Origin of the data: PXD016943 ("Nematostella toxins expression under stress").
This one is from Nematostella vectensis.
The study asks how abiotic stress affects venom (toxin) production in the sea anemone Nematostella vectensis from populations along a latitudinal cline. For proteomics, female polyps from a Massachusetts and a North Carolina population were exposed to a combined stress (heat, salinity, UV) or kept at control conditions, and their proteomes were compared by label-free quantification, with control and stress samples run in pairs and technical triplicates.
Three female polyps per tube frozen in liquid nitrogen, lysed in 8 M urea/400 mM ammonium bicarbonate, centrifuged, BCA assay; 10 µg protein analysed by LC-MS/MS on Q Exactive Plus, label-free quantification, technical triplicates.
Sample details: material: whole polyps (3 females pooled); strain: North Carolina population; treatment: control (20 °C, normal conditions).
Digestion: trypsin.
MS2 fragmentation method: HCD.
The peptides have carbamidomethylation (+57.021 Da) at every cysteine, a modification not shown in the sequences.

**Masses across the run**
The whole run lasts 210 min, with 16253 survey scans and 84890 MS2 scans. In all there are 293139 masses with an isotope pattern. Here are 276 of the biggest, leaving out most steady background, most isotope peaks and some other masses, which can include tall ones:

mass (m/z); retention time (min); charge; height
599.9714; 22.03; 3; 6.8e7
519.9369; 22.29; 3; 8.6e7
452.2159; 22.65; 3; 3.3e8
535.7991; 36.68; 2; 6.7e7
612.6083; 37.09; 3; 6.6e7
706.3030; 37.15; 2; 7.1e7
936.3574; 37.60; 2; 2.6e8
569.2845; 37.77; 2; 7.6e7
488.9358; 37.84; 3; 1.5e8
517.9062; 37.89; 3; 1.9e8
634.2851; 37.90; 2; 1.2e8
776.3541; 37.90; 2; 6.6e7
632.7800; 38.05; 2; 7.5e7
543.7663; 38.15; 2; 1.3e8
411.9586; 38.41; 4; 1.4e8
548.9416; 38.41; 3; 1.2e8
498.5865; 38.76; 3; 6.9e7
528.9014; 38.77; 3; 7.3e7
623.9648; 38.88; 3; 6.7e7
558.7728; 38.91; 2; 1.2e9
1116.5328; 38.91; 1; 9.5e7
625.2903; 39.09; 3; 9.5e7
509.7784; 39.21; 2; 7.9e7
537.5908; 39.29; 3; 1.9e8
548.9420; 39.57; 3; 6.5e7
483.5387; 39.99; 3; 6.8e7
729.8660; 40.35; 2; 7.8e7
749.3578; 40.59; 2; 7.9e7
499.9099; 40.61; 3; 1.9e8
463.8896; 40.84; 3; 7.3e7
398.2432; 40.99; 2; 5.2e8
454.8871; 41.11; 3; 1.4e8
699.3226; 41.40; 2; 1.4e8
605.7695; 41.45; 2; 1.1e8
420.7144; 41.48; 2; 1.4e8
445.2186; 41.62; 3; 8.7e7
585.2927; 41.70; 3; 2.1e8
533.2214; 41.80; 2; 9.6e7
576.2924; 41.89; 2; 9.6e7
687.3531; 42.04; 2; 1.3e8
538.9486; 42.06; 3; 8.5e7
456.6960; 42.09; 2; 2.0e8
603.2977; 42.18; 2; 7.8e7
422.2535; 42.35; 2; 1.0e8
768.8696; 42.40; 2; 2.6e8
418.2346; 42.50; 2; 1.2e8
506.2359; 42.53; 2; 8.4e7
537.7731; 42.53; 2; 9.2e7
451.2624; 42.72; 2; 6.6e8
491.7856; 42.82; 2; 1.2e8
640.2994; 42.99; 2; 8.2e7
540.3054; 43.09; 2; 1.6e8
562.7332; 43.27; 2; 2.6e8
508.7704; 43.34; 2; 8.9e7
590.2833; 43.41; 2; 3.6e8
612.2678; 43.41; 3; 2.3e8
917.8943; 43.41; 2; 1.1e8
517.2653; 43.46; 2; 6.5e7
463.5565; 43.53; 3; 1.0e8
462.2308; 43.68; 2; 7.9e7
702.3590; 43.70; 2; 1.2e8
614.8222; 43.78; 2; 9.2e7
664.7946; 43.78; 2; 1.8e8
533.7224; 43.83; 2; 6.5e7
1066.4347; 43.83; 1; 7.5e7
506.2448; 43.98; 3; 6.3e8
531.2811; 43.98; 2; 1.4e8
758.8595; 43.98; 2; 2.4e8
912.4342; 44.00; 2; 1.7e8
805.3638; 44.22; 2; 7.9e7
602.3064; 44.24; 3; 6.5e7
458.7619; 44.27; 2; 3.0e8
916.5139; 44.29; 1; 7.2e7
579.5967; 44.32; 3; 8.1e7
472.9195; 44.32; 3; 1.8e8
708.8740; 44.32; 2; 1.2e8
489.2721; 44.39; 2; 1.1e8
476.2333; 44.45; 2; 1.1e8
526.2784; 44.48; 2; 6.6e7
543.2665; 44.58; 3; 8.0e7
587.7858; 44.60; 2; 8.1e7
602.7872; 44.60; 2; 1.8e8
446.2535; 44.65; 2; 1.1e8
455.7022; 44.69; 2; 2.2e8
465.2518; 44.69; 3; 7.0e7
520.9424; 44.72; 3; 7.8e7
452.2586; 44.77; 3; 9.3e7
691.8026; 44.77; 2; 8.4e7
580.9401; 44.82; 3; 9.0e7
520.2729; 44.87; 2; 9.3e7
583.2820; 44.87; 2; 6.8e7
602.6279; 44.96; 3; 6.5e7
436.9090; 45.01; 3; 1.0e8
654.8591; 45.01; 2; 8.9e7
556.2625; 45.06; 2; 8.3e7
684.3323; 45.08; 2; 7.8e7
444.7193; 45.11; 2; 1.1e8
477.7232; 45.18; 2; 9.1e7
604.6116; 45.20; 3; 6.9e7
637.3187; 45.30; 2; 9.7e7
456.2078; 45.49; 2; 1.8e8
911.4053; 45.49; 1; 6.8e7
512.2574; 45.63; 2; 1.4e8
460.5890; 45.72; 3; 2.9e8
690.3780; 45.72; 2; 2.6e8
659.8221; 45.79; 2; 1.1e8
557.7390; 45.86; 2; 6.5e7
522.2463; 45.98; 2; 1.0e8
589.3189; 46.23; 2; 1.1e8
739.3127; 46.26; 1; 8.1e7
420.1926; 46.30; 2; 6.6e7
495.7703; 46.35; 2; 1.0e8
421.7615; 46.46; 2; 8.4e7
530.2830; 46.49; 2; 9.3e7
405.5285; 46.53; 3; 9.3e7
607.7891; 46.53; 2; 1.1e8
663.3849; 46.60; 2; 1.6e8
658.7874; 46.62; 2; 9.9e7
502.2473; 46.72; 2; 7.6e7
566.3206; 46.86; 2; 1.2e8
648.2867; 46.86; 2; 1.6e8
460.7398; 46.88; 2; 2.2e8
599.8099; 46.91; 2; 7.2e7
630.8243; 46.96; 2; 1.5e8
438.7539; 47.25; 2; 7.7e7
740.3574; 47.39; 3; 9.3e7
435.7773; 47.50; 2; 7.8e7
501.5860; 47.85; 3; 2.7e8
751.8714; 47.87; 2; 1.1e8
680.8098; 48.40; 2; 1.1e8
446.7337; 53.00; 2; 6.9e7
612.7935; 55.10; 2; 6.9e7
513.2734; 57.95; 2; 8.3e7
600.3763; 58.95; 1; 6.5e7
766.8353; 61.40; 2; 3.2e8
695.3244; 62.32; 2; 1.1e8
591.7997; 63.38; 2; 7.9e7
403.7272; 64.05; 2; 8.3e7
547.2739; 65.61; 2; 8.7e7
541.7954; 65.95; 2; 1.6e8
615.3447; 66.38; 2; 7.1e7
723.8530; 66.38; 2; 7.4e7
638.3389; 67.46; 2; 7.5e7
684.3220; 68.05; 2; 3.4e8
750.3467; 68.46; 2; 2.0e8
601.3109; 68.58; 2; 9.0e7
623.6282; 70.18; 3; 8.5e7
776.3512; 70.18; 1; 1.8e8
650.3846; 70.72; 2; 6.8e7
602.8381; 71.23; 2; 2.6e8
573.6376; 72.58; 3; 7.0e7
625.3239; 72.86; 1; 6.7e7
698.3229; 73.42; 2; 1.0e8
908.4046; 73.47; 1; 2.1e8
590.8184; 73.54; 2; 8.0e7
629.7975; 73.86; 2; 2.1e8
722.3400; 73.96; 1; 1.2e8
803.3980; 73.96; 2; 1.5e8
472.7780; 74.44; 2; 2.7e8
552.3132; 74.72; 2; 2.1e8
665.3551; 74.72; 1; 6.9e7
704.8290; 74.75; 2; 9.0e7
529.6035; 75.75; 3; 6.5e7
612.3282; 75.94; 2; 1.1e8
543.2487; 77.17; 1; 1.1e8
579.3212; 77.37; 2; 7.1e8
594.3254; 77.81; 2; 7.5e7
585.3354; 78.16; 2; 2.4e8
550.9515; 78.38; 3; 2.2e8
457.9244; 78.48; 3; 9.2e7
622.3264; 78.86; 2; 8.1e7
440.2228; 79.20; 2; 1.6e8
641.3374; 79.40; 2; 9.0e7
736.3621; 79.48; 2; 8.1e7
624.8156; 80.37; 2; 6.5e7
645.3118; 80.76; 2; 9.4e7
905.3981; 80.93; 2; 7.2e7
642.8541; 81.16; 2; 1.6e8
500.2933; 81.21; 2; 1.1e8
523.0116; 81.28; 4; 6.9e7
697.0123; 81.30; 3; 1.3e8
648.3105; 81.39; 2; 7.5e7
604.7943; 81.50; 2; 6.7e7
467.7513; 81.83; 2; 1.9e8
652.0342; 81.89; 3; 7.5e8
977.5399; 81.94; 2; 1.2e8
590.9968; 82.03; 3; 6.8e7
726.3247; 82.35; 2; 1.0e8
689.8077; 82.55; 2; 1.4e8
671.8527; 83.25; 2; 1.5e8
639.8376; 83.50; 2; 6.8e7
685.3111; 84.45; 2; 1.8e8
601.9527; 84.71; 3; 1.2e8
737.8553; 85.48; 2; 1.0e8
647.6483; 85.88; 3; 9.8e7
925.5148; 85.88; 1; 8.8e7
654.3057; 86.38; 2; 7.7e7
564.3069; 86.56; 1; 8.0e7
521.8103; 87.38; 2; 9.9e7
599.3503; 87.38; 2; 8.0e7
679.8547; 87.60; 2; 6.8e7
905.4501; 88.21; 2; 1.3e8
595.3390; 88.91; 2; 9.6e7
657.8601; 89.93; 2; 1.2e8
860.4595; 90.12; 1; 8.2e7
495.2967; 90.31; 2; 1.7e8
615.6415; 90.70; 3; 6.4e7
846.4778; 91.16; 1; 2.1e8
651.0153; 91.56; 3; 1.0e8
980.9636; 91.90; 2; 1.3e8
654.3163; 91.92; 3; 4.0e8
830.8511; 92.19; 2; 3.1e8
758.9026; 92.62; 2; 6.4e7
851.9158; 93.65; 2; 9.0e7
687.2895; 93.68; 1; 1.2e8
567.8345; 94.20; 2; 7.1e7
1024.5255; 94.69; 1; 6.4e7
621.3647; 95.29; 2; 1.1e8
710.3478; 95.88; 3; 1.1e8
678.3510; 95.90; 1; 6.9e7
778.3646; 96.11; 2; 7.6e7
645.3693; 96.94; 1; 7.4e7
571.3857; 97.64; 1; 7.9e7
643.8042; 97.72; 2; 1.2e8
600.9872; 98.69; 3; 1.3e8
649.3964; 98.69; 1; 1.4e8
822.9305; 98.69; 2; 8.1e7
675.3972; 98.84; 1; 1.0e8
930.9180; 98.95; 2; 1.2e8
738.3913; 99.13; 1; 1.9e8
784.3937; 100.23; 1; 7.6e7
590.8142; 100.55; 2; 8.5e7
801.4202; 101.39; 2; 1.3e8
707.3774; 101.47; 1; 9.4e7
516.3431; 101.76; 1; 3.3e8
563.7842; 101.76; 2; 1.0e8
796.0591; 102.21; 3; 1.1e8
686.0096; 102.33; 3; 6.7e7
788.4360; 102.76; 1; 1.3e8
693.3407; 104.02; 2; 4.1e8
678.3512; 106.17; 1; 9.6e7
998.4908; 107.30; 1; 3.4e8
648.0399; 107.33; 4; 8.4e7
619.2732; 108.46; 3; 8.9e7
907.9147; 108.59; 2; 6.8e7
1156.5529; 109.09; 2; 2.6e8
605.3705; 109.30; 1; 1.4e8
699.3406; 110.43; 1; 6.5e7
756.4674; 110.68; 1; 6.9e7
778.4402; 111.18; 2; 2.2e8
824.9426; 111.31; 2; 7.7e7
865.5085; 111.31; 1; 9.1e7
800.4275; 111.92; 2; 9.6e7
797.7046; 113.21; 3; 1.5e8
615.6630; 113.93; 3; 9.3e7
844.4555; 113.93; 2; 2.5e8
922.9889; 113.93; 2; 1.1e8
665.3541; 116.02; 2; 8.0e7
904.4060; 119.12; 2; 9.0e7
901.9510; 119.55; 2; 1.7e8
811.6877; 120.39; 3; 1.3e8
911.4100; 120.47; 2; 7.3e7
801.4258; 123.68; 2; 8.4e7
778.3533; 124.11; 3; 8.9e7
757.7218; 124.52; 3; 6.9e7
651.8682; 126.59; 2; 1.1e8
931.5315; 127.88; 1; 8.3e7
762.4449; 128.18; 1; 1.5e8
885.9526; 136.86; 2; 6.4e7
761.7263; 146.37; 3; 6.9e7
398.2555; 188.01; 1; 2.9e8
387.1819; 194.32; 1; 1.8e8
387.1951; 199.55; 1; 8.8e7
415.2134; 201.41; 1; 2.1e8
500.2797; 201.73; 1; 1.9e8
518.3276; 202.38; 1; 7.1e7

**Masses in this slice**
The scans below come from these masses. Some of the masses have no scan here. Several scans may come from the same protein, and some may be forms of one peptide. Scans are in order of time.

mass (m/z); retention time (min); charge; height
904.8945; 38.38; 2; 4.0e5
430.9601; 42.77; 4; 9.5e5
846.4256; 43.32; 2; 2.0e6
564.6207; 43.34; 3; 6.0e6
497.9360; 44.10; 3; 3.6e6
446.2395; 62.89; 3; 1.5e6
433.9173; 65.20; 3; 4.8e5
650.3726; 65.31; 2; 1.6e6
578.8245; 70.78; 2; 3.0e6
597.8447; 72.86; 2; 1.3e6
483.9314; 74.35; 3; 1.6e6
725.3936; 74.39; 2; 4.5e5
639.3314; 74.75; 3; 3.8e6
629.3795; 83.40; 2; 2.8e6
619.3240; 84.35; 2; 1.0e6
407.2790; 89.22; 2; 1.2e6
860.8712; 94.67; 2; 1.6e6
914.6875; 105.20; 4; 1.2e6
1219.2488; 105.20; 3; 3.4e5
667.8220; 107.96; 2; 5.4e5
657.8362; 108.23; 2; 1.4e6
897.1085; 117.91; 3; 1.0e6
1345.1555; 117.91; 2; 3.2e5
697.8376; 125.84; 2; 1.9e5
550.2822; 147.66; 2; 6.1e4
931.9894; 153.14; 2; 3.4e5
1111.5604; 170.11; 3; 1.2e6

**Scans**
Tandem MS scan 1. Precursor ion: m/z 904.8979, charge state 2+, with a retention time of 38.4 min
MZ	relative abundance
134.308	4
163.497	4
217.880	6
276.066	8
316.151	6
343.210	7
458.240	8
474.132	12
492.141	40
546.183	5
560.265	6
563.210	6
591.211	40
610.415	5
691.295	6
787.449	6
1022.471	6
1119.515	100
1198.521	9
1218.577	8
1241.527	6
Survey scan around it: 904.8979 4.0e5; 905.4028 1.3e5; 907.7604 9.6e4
Top candidate: DCSEVVPNTEKNCEK (strong, 90%)
Source protein: Uncharacterized protein (NEMVEDRAFT_v1g213049, A7SJ27)
Peak labels: 276.066 = b2 | 316.151 = int(SEV) | 474.132 = b4-H2O | 492.141 = b4 | 560.265 = y9²⁺ | 591.211 = b5 | 1022.471 = y8 | 1119.515 = y9 | 1218.577 = y10

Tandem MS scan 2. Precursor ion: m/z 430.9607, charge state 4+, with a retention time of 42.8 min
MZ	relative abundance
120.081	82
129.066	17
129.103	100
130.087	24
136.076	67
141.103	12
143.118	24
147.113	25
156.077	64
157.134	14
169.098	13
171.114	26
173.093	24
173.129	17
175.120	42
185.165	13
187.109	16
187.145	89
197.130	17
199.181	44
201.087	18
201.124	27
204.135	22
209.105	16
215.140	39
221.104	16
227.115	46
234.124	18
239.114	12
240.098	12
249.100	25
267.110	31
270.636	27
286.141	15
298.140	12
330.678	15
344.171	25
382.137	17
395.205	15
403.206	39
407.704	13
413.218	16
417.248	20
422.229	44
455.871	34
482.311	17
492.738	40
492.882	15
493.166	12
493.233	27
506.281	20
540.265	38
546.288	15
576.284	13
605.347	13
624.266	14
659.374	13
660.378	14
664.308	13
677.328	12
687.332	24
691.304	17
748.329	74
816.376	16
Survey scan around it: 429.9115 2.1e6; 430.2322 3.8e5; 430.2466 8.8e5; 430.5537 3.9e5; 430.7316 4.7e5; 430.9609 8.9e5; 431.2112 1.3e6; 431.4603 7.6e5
Top candidate: LLEHEDPAEFHNNR (very strong, 99%)
Source protein: Uncharacterized protein (NEMVEDRAFT_v1g213049, A7SJ27)
Peak labels: 120.081 = imm F | 175.120 = y1 | 199.181 = a2 | 270.636 = y4²⁺ | 298.140 = int(PAE) | 344.171 = y5²⁺ | 382.137 = int(HED) | 403.206 = y3 | 455.871 = y11³⁺ | 492.738 = y8²⁺ | 540.265 = y4 | 687.332 = y5 | 816.376 = y6

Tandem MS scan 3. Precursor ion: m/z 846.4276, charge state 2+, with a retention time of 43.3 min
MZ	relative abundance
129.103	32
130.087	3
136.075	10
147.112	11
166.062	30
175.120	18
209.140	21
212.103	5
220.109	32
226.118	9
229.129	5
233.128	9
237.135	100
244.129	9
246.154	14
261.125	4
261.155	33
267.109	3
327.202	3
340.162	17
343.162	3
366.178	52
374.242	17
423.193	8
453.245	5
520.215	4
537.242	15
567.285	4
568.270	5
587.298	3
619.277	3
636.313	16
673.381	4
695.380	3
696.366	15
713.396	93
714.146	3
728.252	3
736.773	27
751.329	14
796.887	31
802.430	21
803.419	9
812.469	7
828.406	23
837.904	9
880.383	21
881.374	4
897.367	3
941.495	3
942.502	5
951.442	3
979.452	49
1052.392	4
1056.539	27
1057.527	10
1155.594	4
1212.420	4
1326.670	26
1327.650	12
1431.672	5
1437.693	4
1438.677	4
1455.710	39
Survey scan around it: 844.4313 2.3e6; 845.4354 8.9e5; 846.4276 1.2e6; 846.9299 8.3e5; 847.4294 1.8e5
Top candidate: VHEGNVDEVPNQLNK (very strong, 99%)
Source protein: Sulfatase N-terminal domain-containing protein (NEMVEDRAFT_v1g215719, A7SQ82)
Peak labels: 129.103 = y1-H2O | 130.087 = y1-NH3 | 147.112 = y1 | 209.140 = a2 | 212.103 = int(PN) | 237.135 = b2 | 244.129 = y2-NH3 | 261.155 = y2 | 267.109 = int(HE) | 340.162 = int(PNQ) | 366.178 = b3 | 374.242 = y3 | 423.193 = b4 | 453.245 = int(PNQL) | 520.215 = b5-NH3 | 537.242 = b5 | 567.285 = int(PNQLN) | 619.277 = b6-NH3 | 636.313 = b6 | 696.366 = y6-NH3 | 713.396 = y6 | 751.329 = b7 | 796.887 = y14²⁺ | 812.469 = y7 | 837.904 = parent-NH3²⁺ | 880.383 = b8 | 941.495 = y8 | 979.452 = b9 | 1056.539 = y9 | 1155.594 = y10 | 1326.670 = y12 | 1431.672 = b13 | 1437.693 = y13-H2O | 1438.677 = y13-NH3 | 1455.710 = y13

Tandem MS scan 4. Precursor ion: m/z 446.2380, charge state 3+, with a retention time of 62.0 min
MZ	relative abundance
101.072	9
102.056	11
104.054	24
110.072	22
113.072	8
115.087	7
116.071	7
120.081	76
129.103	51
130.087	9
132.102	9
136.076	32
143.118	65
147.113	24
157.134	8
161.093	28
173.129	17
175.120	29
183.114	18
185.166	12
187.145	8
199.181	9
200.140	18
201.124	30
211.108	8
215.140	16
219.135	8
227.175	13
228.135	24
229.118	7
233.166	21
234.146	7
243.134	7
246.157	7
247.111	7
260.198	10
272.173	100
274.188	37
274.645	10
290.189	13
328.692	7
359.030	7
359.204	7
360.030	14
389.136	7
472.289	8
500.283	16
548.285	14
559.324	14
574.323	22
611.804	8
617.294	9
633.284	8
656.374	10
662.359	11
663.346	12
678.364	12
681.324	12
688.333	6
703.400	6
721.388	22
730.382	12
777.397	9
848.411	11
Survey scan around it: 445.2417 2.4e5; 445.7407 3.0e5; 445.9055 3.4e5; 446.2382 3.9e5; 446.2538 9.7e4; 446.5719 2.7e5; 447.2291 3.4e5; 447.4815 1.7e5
Top candidate: VDDHTLPSLSPR (very strong, 99%)
Source protein: Heparanase (NEMVEDRAFT_v1g132247, A7SUG9)
Peak labels: 110.072 = imm H | 175.120 = y1 | 228.135 = y4-NH3²⁺ | 272.173 = y2 | 328.692 = y6²⁺ | 359.204 = y3 | 472.289 = y4 | 559.324 = y5 | 656.374 = y6 | 681.324 = b6

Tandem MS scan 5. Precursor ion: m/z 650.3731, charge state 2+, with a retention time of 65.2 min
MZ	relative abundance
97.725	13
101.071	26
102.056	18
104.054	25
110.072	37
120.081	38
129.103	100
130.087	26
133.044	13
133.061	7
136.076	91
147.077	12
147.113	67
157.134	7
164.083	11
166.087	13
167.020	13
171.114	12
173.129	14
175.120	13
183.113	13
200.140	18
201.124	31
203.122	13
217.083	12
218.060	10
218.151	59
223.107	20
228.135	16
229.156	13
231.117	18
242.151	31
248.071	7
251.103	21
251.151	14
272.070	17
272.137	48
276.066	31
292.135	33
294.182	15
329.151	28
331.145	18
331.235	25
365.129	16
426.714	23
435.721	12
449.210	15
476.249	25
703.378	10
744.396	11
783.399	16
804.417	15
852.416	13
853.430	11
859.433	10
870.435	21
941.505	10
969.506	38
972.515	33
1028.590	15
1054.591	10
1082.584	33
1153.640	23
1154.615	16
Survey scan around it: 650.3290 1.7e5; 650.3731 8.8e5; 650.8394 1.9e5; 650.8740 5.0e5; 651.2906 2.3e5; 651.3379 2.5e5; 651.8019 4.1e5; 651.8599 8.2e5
Top candidate: RDPATIESVLAK (very strong, 99%)
Source protein: RRM domain-containing protein (NEMVEDRAFT_v1g129741, A7SSE0)
Peak labels: 102.056 = imm E | 129.103 = y1-H2O | 130.087 = y1-NH3 | 147.113 = y1 | 200.140 = y2-H2O | 201.124 = y2-NH3 | 218.151 = y2 | 272.137 = b2 | 331.235 = y3 | 426.714 = b8-H2O²⁺ | 435.721 = b8²⁺ | 476.249 = b9-H2O²⁺ | 783.399 = b7 | 852.416 = b8-H2O | 870.435 = b8 | 941.505 = a9 | 969.506 = b9 | 1054.591 = a10 | 1082.584 = b10

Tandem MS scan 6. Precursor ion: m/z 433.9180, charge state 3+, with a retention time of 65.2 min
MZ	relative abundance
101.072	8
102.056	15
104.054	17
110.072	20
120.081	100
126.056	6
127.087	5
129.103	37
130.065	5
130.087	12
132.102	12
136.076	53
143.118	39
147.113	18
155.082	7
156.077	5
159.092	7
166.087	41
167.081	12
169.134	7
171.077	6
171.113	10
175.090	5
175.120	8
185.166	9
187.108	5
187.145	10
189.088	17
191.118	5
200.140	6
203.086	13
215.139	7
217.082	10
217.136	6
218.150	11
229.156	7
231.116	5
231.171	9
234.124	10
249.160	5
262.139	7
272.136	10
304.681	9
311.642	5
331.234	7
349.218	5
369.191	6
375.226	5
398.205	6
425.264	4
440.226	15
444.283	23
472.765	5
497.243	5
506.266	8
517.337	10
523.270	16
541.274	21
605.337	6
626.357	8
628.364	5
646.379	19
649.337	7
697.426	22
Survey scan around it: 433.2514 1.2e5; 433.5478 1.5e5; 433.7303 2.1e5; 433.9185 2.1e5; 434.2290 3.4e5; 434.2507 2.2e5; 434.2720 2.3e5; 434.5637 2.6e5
The same neutral mass as scan 5, at another charge and at about the same time. The peaks in common include that scan's b2, y1, y2 and y3.
Top candidate: RDPATIESVLAK (very strong, 99%)
Source protein: RRM domain-containing protein (NEMVEDRAFT_v1g129741, A7SSE0)
Peak labels: 102.056 = imm E | 129.103 = y1-H2O | 130.087 = y1-NH3 | 147.113 = y1 | 200.140 = y2-H2O | 218.150 = y2 | 272.136 = b2 | 331.234 = y3 | 369.191 = b3 | 440.226 = b4 | 517.337 = y5 | 541.274 = b5 | 628.364 = y6-H2O | 646.379 = y6

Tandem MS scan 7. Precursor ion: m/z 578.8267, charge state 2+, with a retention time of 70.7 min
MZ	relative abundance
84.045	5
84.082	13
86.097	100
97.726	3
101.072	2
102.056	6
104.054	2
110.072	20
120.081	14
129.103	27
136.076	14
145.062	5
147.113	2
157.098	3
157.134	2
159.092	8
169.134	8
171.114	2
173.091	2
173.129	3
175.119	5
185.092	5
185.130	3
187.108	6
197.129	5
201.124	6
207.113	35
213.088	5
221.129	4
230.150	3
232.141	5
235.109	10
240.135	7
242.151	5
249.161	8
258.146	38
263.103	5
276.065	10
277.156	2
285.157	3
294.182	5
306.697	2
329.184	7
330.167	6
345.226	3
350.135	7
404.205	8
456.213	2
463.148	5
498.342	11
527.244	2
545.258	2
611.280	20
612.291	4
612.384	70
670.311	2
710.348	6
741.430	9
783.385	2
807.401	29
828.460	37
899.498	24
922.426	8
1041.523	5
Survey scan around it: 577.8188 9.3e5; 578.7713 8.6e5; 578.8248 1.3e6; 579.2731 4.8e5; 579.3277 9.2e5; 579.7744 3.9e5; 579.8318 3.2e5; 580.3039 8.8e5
Top candidate: SGLASEPGLIGR (very strong, 99%)
Source protein: Sulfatase N-terminal domain-containing protein (NEMVEDRAFT_v1g215719, A7SQ82)
Peak labels: 84.045 = imm E-H2O | 86.097 = imm L/I | 102.056 = imm E | 145.062 = b2 | 157.134 = int(LA-CO) | 171.114 = int(GL) | 175.119 = y1 | 185.130 = int(LA) | 230.150 = a3 | 232.141 = y2 | 240.135 = b3-H2O | 242.151 = int(GLA) | 258.146 = b3 | 306.697 = y6²⁺ | 329.184 = b4 | 345.226 = y3 | 527.244 = b6-H2O | 545.258 = b6 | 612.384 = y6 | 741.430 = y7 | 828.460 = y8 | 899.498 = y9

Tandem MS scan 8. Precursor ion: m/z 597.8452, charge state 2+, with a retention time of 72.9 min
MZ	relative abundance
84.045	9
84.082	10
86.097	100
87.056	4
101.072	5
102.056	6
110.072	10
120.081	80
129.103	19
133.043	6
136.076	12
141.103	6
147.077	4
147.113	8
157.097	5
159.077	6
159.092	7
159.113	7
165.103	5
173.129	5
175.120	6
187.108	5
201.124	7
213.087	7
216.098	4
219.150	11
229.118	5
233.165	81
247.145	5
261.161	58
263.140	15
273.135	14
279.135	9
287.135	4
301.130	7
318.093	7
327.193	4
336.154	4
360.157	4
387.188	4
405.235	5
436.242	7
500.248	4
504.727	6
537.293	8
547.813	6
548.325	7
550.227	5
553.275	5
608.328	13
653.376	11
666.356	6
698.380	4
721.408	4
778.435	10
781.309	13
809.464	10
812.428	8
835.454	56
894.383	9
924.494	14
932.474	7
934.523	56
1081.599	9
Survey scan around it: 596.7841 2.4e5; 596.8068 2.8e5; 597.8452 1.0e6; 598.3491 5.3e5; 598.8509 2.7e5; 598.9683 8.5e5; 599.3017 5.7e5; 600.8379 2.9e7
Top candidate: IFVGGLATSTTK (very strong, 99%)
Source protein: RRM domain-containing protein (NEMVEDRAFT_v1g129741, A7SSE0)
Peak labels: 84.082 = imm K-NH3 | 86.097 = imm L/I | 120.081 = imm F | 129.103 = y1-H2O | 147.113 = y1 | 157.097 = int(VG) | 219.150 = int(FV-CO) | 233.165 = a2 | 247.145 = int(FV) | 261.161 = b2 | 436.242 = y4 | 537.293 = y5 | 608.328 = y6 | 721.408 = y7 | 778.435 = y8 | 835.454 = y9 | 934.523 = y10 | 1081.599 = y11
Probable second peptide in the scan: TGIDGVHDILR, charge 2, m/z 598.33; its peaks: 159.077 = b2 | 175.120 = y1 | 387.188 = b4 | 653.376 = y5 | 809.464 = y7 | 924.494 = y8

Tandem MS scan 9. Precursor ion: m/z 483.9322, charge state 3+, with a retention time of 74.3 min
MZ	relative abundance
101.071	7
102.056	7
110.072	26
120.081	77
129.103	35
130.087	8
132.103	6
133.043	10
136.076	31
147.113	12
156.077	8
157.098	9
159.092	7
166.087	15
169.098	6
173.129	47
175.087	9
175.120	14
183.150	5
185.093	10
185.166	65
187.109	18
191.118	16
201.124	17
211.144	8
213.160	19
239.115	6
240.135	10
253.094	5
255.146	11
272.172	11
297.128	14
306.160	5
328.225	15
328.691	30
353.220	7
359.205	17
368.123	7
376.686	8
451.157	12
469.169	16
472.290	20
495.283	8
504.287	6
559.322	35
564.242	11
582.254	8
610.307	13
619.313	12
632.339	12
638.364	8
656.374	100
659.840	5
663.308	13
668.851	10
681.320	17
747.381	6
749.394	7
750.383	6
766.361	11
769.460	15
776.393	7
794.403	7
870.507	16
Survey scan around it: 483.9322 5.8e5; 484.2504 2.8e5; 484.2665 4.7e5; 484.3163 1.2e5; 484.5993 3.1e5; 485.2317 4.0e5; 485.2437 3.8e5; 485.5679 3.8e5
Compared with scan 4, this peptide measures about 113.08 Da heavier. The peaks in common include scan 4's y1, y2, y3, y4, y5, y6 and y6²⁺. Shifted by that mass: scan 4's b6 to 794.403 (b7 here).
Top candidate: LVDDHTLPSLSPR (very strong, 99%)
Source protein: Heparanase (NEMVEDRAFT_v1g132247, A7SUG9)
Peak labels: 110.072 = imm H | 157.098 = int(PS-CO) | 173.129 = int(SL-CO) | 175.120 = y1 | 183.150 = int(LP-CO) | 185.093 = int(PS) | 185.166 = a2 | 201.124 = int(SL) | 211.144 = int(LP) | 213.160 = b2 | 239.115 = int(HT) | 253.094 = int(DH) | 255.146 = y2-NH3 | 272.172 = y2 | 328.691 = y6²⁺ | 359.205 = y3 | 368.123 = int(DDH) | 469.169 = int(DDHT) | 472.290 = y4 | 495.283 = y9-H2O²⁺ | 504.287 = y9²⁺ | 559.322 = y5 | 610.307 = y11-H2O²⁺ | 619.313 = y11²⁺ | 638.364 = y6-H2O | 656.374 = y6 | 659.840 = y12-H2O²⁺ | 663.308 = b6-H2O | 668.851 = y12²⁺ | 681.320 = b6 | 769.460 = y7 | 776.393 = b7-H2O | 794.403 = b7 | 870.507 = y8

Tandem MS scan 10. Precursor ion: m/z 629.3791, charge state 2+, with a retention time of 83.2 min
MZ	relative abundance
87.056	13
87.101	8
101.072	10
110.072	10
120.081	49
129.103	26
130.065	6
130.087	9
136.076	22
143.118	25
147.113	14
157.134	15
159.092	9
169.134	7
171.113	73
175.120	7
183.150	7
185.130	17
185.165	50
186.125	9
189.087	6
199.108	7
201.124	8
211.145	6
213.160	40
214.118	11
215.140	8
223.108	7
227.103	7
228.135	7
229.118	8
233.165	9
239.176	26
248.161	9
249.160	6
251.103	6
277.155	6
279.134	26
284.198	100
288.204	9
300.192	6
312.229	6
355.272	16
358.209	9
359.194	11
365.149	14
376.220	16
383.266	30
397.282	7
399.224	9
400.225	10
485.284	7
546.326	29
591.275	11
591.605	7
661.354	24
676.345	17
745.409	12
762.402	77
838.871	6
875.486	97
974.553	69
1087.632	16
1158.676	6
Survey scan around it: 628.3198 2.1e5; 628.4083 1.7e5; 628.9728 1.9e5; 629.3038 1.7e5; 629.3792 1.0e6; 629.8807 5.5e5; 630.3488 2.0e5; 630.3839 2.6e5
Top candidate: VALVLTDGIQTK (very strong, 99%)
Source protein: Collagen alpha-3(VI) chain (NEMVEDRAFT_v1g213152, A7SJB7)
Peak labels: 101.072 = imm Q | 129.103 = y1-H2O | 130.087 = y1-NH3 | 143.118 = a2 | 147.113 = y1 | 157.134 = int(AL-CO) | 171.113 = b2 | 185.130 = int(AL) | 185.165 = int(LV-CO) | 213.160 = int(LV) | 215.140 = int(LT) | 248.161 = y2 | 284.198 = b3 | 355.272 = a4 | 358.209 = y3-H2O | 359.194 = y3-NH3 | 376.220 = y3 | 383.266 = b4 | 397.282 = int(ALVL) | 546.326 = y5 | 661.354 = y6 | 762.402 = y7 | 875.486 = y8 | 974.553 = y9 | 1087.632 = y10 | 1158.676 = y11

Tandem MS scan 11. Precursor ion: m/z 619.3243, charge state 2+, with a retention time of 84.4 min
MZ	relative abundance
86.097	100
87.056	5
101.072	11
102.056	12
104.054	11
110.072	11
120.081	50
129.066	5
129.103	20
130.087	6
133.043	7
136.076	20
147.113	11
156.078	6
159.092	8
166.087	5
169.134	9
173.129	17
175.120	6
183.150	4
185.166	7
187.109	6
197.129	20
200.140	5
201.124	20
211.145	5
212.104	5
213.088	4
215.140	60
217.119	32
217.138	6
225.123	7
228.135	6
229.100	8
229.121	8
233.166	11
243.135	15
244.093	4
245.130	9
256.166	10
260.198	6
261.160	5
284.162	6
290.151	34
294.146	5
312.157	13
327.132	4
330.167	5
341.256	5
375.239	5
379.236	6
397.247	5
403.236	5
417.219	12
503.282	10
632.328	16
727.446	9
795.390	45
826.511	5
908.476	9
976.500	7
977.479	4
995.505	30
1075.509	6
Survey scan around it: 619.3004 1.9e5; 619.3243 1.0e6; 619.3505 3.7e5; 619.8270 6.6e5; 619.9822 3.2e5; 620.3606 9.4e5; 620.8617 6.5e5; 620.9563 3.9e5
Top candidate: ELSLYENELK (very strong, 99%)
Source protein: Glutathione S-transferase omega (NEMVEDRAFT_v1g210927, A7SEA2)
Peak labels: 86.097 = imm L/I | 87.056 = imm N | 102.056 = a1 | 129.103 = y1-H2O | 130.087 = y1-NH3 | 136.076 = imm Y | 147.113 = y1 | 173.129 = int(LS-CO) | 201.124 = int(LS) | 215.140 = a2 | 225.123 = b2-H2O | 243.135 = b2 | 244.093 = int(EN) | 260.198 = y2 | 312.157 = b3-H2O | 330.167 = b3 | 503.282 = y4 | 632.328 = y5 | 795.390 = y6 | 908.476 = y7 | 995.505 = y8

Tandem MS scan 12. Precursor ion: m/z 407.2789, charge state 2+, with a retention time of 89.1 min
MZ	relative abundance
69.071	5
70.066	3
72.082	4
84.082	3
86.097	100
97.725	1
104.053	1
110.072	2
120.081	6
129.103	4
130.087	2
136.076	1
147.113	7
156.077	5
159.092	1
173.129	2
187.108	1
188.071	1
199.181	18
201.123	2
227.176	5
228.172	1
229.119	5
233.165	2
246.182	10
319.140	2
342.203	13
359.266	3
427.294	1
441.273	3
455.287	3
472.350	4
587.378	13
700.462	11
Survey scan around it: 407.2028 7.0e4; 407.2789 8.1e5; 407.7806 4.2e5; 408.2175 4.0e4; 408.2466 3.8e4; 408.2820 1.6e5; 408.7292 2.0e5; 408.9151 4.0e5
Top candidate: LIDVLIK (weak, 40%) or LLDVILK (weak, 40%)
Source protein: Protein saal1 (NEMVEDRAFT_v1g248154, A7SYX9), if the peptide is right
Peak labels for the leading candidate: 72.082 = imm V | 84.082 = imm K-NH3 | 86.097 = imm L/I | 129.103 = y1-H2O | 130.087 = y1-NH3 | 147.113 = y1 | 199.181 = a2 | 201.123 = int(ID-CO) | 227.176 = b2 | 229.119 = int(ID) | 342.203 = b3 | 441.273 = b4 | 472.350 = y4 | 587.378 = y5 | 700.462 = y6

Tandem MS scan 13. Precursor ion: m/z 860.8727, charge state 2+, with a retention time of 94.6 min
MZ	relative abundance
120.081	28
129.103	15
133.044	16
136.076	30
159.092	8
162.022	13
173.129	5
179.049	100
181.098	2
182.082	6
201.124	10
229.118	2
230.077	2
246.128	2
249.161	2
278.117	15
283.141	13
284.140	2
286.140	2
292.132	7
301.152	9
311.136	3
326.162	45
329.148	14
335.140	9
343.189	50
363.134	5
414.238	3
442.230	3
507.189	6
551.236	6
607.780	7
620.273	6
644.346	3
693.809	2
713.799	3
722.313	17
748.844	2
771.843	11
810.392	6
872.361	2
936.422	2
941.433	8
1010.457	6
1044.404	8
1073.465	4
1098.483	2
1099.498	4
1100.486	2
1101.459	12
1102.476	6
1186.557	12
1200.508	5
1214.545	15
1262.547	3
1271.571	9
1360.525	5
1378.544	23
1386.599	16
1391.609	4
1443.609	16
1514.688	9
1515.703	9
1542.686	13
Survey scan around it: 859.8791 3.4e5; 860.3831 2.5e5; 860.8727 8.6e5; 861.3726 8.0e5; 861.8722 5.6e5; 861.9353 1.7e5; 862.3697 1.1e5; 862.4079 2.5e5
Top candidate: WRPPGSEMCLGDGVC (very strong, 99%)
Source protein: Sulfatase N-terminal domain-containing protein (NEMVEDRAFT_v1g215719, A7SQ82)
Peak labels: 133.044 = imm C(cam) | 159.092 = imm W | 179.049 = y1 | 230.077 = int(GDG) | 278.117 = y2 | 286.140 = int(LGD) | 326.162 = b2-NH3 | 329.148 = int(GDGV) | 335.140 = y3 | 343.189 = b2 | 507.189 = y5 | 551.236 = b9²⁺ | 607.780 = b10²⁺ | 620.273 = y6 | 693.809 = b12²⁺ | 713.799 = b13-NH3²⁺ | 722.313 = b13²⁺ | 771.843 = b14²⁺ | 810.392 = b7 | 941.433 = b8 | 1073.465 = a9 | 1101.459 = b9 | 1186.557 = a10 | 1214.545 = b10 | 1271.571 = b11 | 1360.525 = y13-H2O | 1378.544 = y13 | 1386.599 = b12 | 1443.609 = b13 | 1514.688 = a14 | 1515.703 = a14+i | 1542.686 = b14

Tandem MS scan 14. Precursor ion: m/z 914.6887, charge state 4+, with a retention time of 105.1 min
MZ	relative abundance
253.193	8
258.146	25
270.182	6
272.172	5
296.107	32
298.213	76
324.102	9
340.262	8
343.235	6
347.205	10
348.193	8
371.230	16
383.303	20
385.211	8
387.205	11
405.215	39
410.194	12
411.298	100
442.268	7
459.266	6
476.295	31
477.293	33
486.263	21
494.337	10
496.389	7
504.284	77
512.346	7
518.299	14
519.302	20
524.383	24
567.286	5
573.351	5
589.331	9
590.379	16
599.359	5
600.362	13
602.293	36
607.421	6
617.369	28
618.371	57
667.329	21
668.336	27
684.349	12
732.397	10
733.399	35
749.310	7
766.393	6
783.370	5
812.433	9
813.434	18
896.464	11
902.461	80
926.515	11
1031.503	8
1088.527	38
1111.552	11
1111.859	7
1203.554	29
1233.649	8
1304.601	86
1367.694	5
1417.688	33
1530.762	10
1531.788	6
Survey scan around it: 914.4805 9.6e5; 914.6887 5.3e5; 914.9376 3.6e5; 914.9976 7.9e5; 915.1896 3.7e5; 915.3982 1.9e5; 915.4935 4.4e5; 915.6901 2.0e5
Top candidate: CYGEDVNVHDPPLLYDITADPSEKNPIPSGDAR with an M+1 precursor (weak, 55%)
Source protein: Sulfatase N-terminal domain-containing protein (NEMVEDRAFT_v1g215719, A7SQ82), if the peptide is right
Peak labels: 296.107 = a2 | 324.102 = b2 | 602.293 = y6 | 684.349 = y13²⁺ | 812.433 = y8 | 813.434 = y8+i | 1233.649 = y23²⁺ | 1367.694 = y13

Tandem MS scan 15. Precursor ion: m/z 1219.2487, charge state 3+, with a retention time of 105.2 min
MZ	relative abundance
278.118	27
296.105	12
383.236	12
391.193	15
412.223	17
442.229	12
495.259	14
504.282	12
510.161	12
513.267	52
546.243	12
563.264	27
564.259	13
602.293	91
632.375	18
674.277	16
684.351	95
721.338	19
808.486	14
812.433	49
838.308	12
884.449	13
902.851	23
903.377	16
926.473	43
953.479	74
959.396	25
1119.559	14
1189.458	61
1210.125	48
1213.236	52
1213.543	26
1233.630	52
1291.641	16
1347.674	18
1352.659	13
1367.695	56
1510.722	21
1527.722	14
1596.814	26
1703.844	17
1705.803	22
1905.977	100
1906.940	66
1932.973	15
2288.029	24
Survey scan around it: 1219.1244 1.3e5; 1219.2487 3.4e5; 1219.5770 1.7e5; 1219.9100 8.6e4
Top candidate: CYGEDVNVHDPPLLYDITADPSEKNPIPSGDAR with an M+1 precursor (strong, 90%)
Source protein: Sulfatase N-terminal domain-containing protein (NEMVEDRAFT_v1g215719, A7SQ82)
Peak labels: 296.105 = a2 | 442.229 = int(PSEK) | 510.161 = b4 | 602.293 = y6 | 684.351 = y13²⁺ | 812.433 = y8 | 838.308 = b7 | 884.449 = y17²⁺ | 926.473 = y9 | 1189.458 = b10 | 1213.236 = parent-NH3³⁺ | 1233.630 = y23²⁺ | 1367.695 = y13 | 2288.029 = b20

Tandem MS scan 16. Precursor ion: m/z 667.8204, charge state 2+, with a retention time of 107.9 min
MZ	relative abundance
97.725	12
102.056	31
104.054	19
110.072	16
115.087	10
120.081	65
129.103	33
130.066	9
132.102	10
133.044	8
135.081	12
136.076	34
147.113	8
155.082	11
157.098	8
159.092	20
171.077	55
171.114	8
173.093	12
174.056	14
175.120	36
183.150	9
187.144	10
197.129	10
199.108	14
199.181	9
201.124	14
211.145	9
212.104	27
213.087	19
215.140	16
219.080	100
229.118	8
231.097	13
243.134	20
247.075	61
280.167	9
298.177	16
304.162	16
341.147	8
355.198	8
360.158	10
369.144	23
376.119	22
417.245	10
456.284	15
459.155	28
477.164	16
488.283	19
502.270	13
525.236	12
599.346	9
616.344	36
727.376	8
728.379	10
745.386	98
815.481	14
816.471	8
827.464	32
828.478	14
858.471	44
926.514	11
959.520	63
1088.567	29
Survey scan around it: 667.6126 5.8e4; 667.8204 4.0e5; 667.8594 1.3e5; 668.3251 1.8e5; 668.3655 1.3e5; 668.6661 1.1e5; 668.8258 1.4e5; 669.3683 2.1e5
Top candidate: DMETIEQALER (very strong, 99%)
Source protein: ATP-dependent Clp protease proteolytic subunit (NEMVEDRAFT_v1g192713, A7SRG8)
Peak labels: 102.056 = imm E | 104.054 = imm M | 175.120 = y1 | 187.144 = int(TI-CO) | 197.129 = int(TI-H2O) | 213.087 = int(ET-H2O) | 215.140 = int(TI) | 219.080 = a2 | 231.097 = int(ET) | 243.134 = int(IE) | 247.075 = b2 | 304.162 = y2 | 376.119 = b3 | 417.245 = y3 | 459.155 = b4-H2O | 477.164 = b4 | 488.283 = y4 | 616.344 = y5 | 727.376 = y6-H2O | 745.386 = y6 | 858.471 = y7 | 959.520 = y8 | 1088.567 = y9

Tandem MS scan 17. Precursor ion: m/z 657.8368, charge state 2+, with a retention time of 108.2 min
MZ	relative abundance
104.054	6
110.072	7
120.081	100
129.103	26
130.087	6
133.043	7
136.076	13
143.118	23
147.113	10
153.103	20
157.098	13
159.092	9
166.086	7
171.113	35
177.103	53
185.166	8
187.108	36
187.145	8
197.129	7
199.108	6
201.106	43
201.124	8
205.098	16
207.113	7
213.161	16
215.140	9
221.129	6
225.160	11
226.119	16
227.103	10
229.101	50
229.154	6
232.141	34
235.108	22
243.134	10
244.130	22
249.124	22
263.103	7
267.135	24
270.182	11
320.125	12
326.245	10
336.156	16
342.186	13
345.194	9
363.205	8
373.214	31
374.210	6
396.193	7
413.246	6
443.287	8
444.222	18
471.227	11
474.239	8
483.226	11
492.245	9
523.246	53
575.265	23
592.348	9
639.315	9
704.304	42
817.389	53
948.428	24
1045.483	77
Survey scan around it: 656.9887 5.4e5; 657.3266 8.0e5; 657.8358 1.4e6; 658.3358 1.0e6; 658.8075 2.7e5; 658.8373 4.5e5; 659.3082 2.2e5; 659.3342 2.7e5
Top candidate: GLVPMIEMPDGR (very strong, 99%)
Source protein: Glutathione S-transferase omega (NEMVEDRAFT_v1g210927, A7SEA2)
Peak labels: 104.054 = imm M | 143.118 = a2 | 153.103 = b2-H2O | 171.113 = b2 | 232.141 = y2 | 270.182 = b3 | 342.186 = int(PMI) | 444.222 = y4 | 471.227 = int(PMIE) | 523.246 = y9²⁺ | 575.265 = y5 | 704.304 = y6 | 817.389 = y7 | 948.428 = y8 | 1045.483 = y9

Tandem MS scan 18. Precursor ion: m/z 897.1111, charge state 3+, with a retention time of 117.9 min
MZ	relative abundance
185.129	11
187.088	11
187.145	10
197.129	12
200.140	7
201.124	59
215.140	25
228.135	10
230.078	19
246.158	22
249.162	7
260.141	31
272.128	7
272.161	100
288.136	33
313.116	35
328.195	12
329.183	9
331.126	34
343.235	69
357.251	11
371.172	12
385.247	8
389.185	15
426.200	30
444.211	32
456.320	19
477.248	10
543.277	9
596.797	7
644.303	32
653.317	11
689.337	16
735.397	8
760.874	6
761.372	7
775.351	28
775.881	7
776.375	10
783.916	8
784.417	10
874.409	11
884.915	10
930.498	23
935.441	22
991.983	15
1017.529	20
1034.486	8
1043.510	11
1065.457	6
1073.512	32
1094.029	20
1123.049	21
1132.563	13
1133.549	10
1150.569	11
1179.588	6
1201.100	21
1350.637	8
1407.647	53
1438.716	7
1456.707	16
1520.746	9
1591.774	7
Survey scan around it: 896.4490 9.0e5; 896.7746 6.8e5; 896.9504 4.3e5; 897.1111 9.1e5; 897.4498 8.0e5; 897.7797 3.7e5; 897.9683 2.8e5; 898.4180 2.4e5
Top candidate: N(+0.98)NTLVYLTSDQGPHLEEGLESGWK with an M+1 precursor (weak, 50%) or NN(+0.98)TLVYLTSDQGPHLEEGLESGWK with an M+1 precursor (weak, 40%)
Source protein: Sulfatase N-terminal domain-containing protein (NEMVEDRAFT_v1g215719, A7SQ82)
Peak labels for the leading candidate: 230.078 = b2 | 313.116 = b3-H2O | 329.183 = int(NTL) | 331.126 = b3 | 426.200 = b4-H2O | 444.211 = b4 | 477.248 = y4 | 543.277 = b5 | 884.915 = y16²⁺ | 935.441 = y17²⁺ | 991.983 = y18²⁺ | 1034.486 = y9 | 1073.512 = y19²⁺ | 1123.049 = y20²⁺ | 1179.588 = y21²⁺ | 1438.716 = y13

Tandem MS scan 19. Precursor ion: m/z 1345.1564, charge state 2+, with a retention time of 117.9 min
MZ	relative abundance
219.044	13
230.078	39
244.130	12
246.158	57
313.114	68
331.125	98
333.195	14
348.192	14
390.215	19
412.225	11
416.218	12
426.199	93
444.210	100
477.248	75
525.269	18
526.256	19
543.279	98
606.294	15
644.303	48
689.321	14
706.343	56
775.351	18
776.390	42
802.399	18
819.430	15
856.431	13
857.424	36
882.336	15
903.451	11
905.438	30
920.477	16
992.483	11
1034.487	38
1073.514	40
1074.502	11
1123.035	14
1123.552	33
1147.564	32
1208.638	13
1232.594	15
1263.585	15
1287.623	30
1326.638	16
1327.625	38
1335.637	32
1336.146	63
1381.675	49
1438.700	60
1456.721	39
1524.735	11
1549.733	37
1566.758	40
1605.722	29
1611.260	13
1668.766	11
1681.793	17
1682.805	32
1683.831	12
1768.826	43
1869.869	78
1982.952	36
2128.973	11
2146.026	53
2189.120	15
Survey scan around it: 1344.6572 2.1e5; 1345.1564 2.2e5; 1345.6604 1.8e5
Top candidate: NN(+0.98)TLVYLTSDQGPHLEEGLESGWK with an M+1 precursor (moderate, 80%) or N(+0.98)NTLVYLTSDQGPHLEEGLESGWK with an M+1 precursor (very weak, 10%)
Source protein: Sulfatase N-terminal domain-containing protein (NEMVEDRAFT_v1g215719, A7SQ82)
Peak labels for the leading candidate: 230.078 = b2 | 313.114 = b3-H2O | 331.125 = b3 | 333.195 = y2 | 390.215 = y3 | 416.218 = a4 | 426.199 = b4-H2O | 444.210 = b4 | 477.248 = y4 | 525.269 = b5-H2O | 526.256 = b5-NH3 | 543.279 = b5 | 606.294 = y5 | 689.321 = b6-NH3 | 706.343 = b6 | 776.390 = y7 | 802.399 = b7-NH3 | 819.430 = b7 | 903.451 = b8-NH3 | 905.438 = y8 | 920.477 = b8 | 1034.487 = y9 | 1073.514 = y19²⁺ | 1123.035 = y20²⁺ | 1147.564 = y10 | 1232.594 = b11-H2O | 1287.623 = y23²⁺ | 1335.637 = parent-H2O²⁺ | 1336.146 = parent-NH3²⁺ | 1381.675 = y12 | 1438.700 = y13 | 1549.733 = y14-NH3 | 1566.758 = y14 | 1681.793 = y15 | 1682.805 = y15+i | 1768.826 = y16 | 1869.869 = y17 | 1982.952 = y18 | 2128.973 = y19-NH3 | 2146.026 = y19

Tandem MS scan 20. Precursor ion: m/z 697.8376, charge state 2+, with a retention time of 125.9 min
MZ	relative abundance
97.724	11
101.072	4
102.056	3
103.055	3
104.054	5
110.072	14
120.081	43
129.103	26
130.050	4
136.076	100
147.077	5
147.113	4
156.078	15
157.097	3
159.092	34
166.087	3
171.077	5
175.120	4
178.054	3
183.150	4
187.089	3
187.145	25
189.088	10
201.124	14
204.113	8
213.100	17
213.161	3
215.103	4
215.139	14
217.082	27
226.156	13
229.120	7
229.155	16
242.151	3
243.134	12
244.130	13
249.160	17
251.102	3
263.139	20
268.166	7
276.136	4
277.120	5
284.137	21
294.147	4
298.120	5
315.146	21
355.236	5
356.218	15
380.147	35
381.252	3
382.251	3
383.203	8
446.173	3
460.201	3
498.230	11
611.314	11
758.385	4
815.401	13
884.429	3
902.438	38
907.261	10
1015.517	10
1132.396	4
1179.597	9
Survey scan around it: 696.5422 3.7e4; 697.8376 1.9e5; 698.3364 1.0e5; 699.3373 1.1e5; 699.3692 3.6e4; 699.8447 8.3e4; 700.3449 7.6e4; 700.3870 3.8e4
Top candidate: TDYLSGFLDVAGH (very strong, 99%)
Source protein: Heparanase (NEMVEDRAFT_v1g132247, A7SUG9)
Peak labels: 110.072 = imm H | 120.081 = imm F | 136.076 = imm Y | 156.078 = y1 | 189.088 = a2 | 201.124 = int(LS) | 213.100 = y2 | 215.103 = int(DV) | 217.082 = b2 | 229.120 = int(LD) | 284.137 = y3 | 380.147 = b3 | 383.203 = y4 | 498.230 = y5 | 611.314 = y6 | 758.385 = y7 | 815.401 = y8 | 884.429 = y9-H2O | 902.438 = y9 | 1015.517 = y10

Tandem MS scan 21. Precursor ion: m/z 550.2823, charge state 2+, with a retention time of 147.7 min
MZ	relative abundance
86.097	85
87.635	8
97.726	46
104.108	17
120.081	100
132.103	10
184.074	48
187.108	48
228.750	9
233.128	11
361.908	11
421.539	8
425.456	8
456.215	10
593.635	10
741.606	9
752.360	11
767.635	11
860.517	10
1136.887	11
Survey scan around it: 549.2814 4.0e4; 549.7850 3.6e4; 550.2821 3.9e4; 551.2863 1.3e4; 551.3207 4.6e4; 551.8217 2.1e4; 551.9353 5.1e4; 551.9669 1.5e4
Top candidate: no reliable match

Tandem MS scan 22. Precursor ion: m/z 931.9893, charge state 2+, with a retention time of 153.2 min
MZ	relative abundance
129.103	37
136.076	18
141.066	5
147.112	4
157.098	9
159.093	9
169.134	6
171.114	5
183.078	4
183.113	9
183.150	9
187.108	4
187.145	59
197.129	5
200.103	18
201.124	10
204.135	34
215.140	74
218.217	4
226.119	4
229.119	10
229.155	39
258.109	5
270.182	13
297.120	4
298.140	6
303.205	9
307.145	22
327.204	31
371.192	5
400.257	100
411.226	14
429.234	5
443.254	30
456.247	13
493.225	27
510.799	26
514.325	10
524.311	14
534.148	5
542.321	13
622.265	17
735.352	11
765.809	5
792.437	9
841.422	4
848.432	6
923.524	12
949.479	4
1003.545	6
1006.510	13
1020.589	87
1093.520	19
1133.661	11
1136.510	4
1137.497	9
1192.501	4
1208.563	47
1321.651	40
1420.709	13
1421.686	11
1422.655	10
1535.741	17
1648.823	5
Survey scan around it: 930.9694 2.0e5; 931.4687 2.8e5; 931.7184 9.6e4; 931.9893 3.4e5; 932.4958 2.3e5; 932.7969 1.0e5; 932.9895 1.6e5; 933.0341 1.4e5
Top candidate: TLLDVLDSGTLLEWCK (very strong, 99%)
Source protein: PUM-HD domain-containing protein (NEMVEDRAFT_v1g184407, A7S171)
Peak labels: 129.103 = y1-H2O | 147.112 = y1 | 159.093 = imm W | 187.145 = a2 | 197.129 = b2-H2O | 201.124 = int(LD-CO) | 215.140 = b2 | 229.119 = int(LD) | 307.145 = y2 | 443.254 = b4 | 493.225 = y3 | 514.325 = a5 | 524.311 = b5-H2O | 542.321 = b5 | 622.265 = y4 | 735.352 = y5 | 848.432 = y6 | 949.479 = y7 | 1006.510 = y8 | 1093.520 = y9 | 1208.563 = y10 | 1321.651 = y11 | 1420.709 = y12 | 1535.741 = y13 | 1648.823 = y14

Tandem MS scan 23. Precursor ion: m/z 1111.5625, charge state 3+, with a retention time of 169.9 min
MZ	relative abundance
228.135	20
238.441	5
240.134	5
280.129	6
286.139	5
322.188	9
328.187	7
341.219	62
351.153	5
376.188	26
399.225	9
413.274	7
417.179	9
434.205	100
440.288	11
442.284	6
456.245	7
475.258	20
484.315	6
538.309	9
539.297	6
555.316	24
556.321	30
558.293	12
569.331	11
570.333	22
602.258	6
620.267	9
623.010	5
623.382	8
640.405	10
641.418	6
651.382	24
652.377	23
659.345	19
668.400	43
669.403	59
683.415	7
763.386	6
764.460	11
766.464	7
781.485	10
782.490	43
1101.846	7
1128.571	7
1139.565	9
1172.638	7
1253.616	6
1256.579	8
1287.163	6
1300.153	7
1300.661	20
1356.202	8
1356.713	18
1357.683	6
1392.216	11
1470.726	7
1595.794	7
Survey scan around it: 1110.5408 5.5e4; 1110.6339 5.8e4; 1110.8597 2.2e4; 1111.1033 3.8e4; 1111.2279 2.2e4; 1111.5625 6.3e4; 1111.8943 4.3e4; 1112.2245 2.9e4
Top candidate: none found

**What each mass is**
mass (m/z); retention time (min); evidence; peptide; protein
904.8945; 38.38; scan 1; DCSEVVPNTEKNCEK; Uncharacterized protein (A7SJ27)
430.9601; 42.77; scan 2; LLEHEDPAEFHNNR; Uncharacterized protein (A7SJ27)
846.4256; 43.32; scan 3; VHEGNVDEVPNQLNK; Sulfatase N-terminal domain-containing protein (A7SQ82)
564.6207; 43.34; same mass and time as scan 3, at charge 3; VHEGNVDEVPNQLNK; Sulfatase N-terminal domain-containing protein (A7SQ82)
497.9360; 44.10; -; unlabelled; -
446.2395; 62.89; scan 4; VDDHTLPSLSPR; Heparanase (A7SUG9)
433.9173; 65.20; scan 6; RDPATIESVLAK; RRM domain-containing protein (A7SSE0)
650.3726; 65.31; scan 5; RDPATIESVLAK; RRM domain-containing protein (A7SSE0)
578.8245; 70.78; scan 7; SGLASEPGLIGR; Sulfatase N-terminal domain-containing protein (A7SQ82)
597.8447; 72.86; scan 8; IFVGGLATSTTK; RRM domain-containing protein (A7SSE0)
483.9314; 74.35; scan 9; LVDDHTLPSLSPR; Heparanase (A7SUG9)
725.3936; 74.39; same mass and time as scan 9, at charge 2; LVDDHTLPSLSPR; Heparanase (A7SUG9)
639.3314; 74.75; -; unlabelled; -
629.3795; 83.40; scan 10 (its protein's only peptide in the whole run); VALVLTDGIQTK; Collagen alpha-3(VI) chain (A7SJB7) (rests on one peptide)
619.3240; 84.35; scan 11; ELSLYENELK; Glutathione S-transferase omega (A7SEA2)
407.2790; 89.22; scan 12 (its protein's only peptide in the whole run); LIDVLIK (only a guess); Protein saal1 (A7SYX9), if the peptide is right (rests on one peptide)
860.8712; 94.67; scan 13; WRPPGSEMCLGDGVC; Sulfatase N-terminal domain-containing protein (A7SQ82)
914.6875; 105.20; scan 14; CYGEDVNVHDPPLLYDITADPSEKNPIPSGDAR with an M+1 precursor (uncertain); Sulfatase N-terminal domain-containing protein (A7SQ82), if the peptide is right
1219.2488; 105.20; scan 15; CYGEDVNVHDPPLLYDITADPSEKNPIPSGDAR with an M+1 precursor; Sulfatase N-terminal domain-containing protein (A7SQ82)
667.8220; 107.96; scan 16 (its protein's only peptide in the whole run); DMETIEQALER; ATP-dependent Clp protease proteolytic subunit (A7SRG8) (rests on one peptide)
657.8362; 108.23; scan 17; GLVPMIEMPDGR; Glutathione S-transferase omega (A7SEA2)
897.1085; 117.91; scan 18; N(+0.98)NTLVYLTSDQGPHLEEGLESGWK with an M+1 precursor (uncertain); Sulfatase N-terminal domain-containing protein (A7SQ82)
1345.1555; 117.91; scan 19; NN(+0.98)TLVYLTSDQGPHLEEGLESGWK with an M+1 precursor (uncertain); Sulfatase N-terminal domain-containing protein (A7SQ82)
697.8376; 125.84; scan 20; TDYLSGFLDVAGH; Heparanase (A7SUG9)
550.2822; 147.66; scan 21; unlabelled; -
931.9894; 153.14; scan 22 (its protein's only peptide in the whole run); TLLDVLDSGTLLEWCK; PUM-HD domain-containing protein (A7S171) (rests on one peptide)
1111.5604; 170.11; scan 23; unlabelled; -

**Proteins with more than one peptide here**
- Scans 1 and 2: 2 peptides of Uncharacterized protein (NEMVEDRAFT_v1g213049, A7SJ27). These scans cover residues 220-233 and 255-269 of its 356 residues.
- Scans 3, 7, 13, 15, 18 and 19: 5 peptides of Sulfatase N-terminal domain-containing protein (NEMVEDRAFT_v1g215719, A7SQ82). These scans cover residues 85-96, 326-349, 461-475, 477-509 and 523-537 of its 571 residues. Scan 14 may belong here too.
- Scans 4, 9 and 20: 3 peptides of Heparanase (NEMVEDRAFT_v1g132247, A7SUG9). These scans cover residues 209-221 and 434-446 of its 481 residues.
- Scans 5, 6 and 8: 2 peptides of RRM domain-containing protein (NEMVEDRAFT_v1g129741, A7SSE0). These scans cover residues 16-27 and 63-74 of its 126 residues.
- Scans 11 and 17: 2 peptides of Glutathione S-transferase omega (NEMVEDRAFT_v1g210927, A7SEA2). These scans cover residues 66-77 and 185-194 of its 277 residues.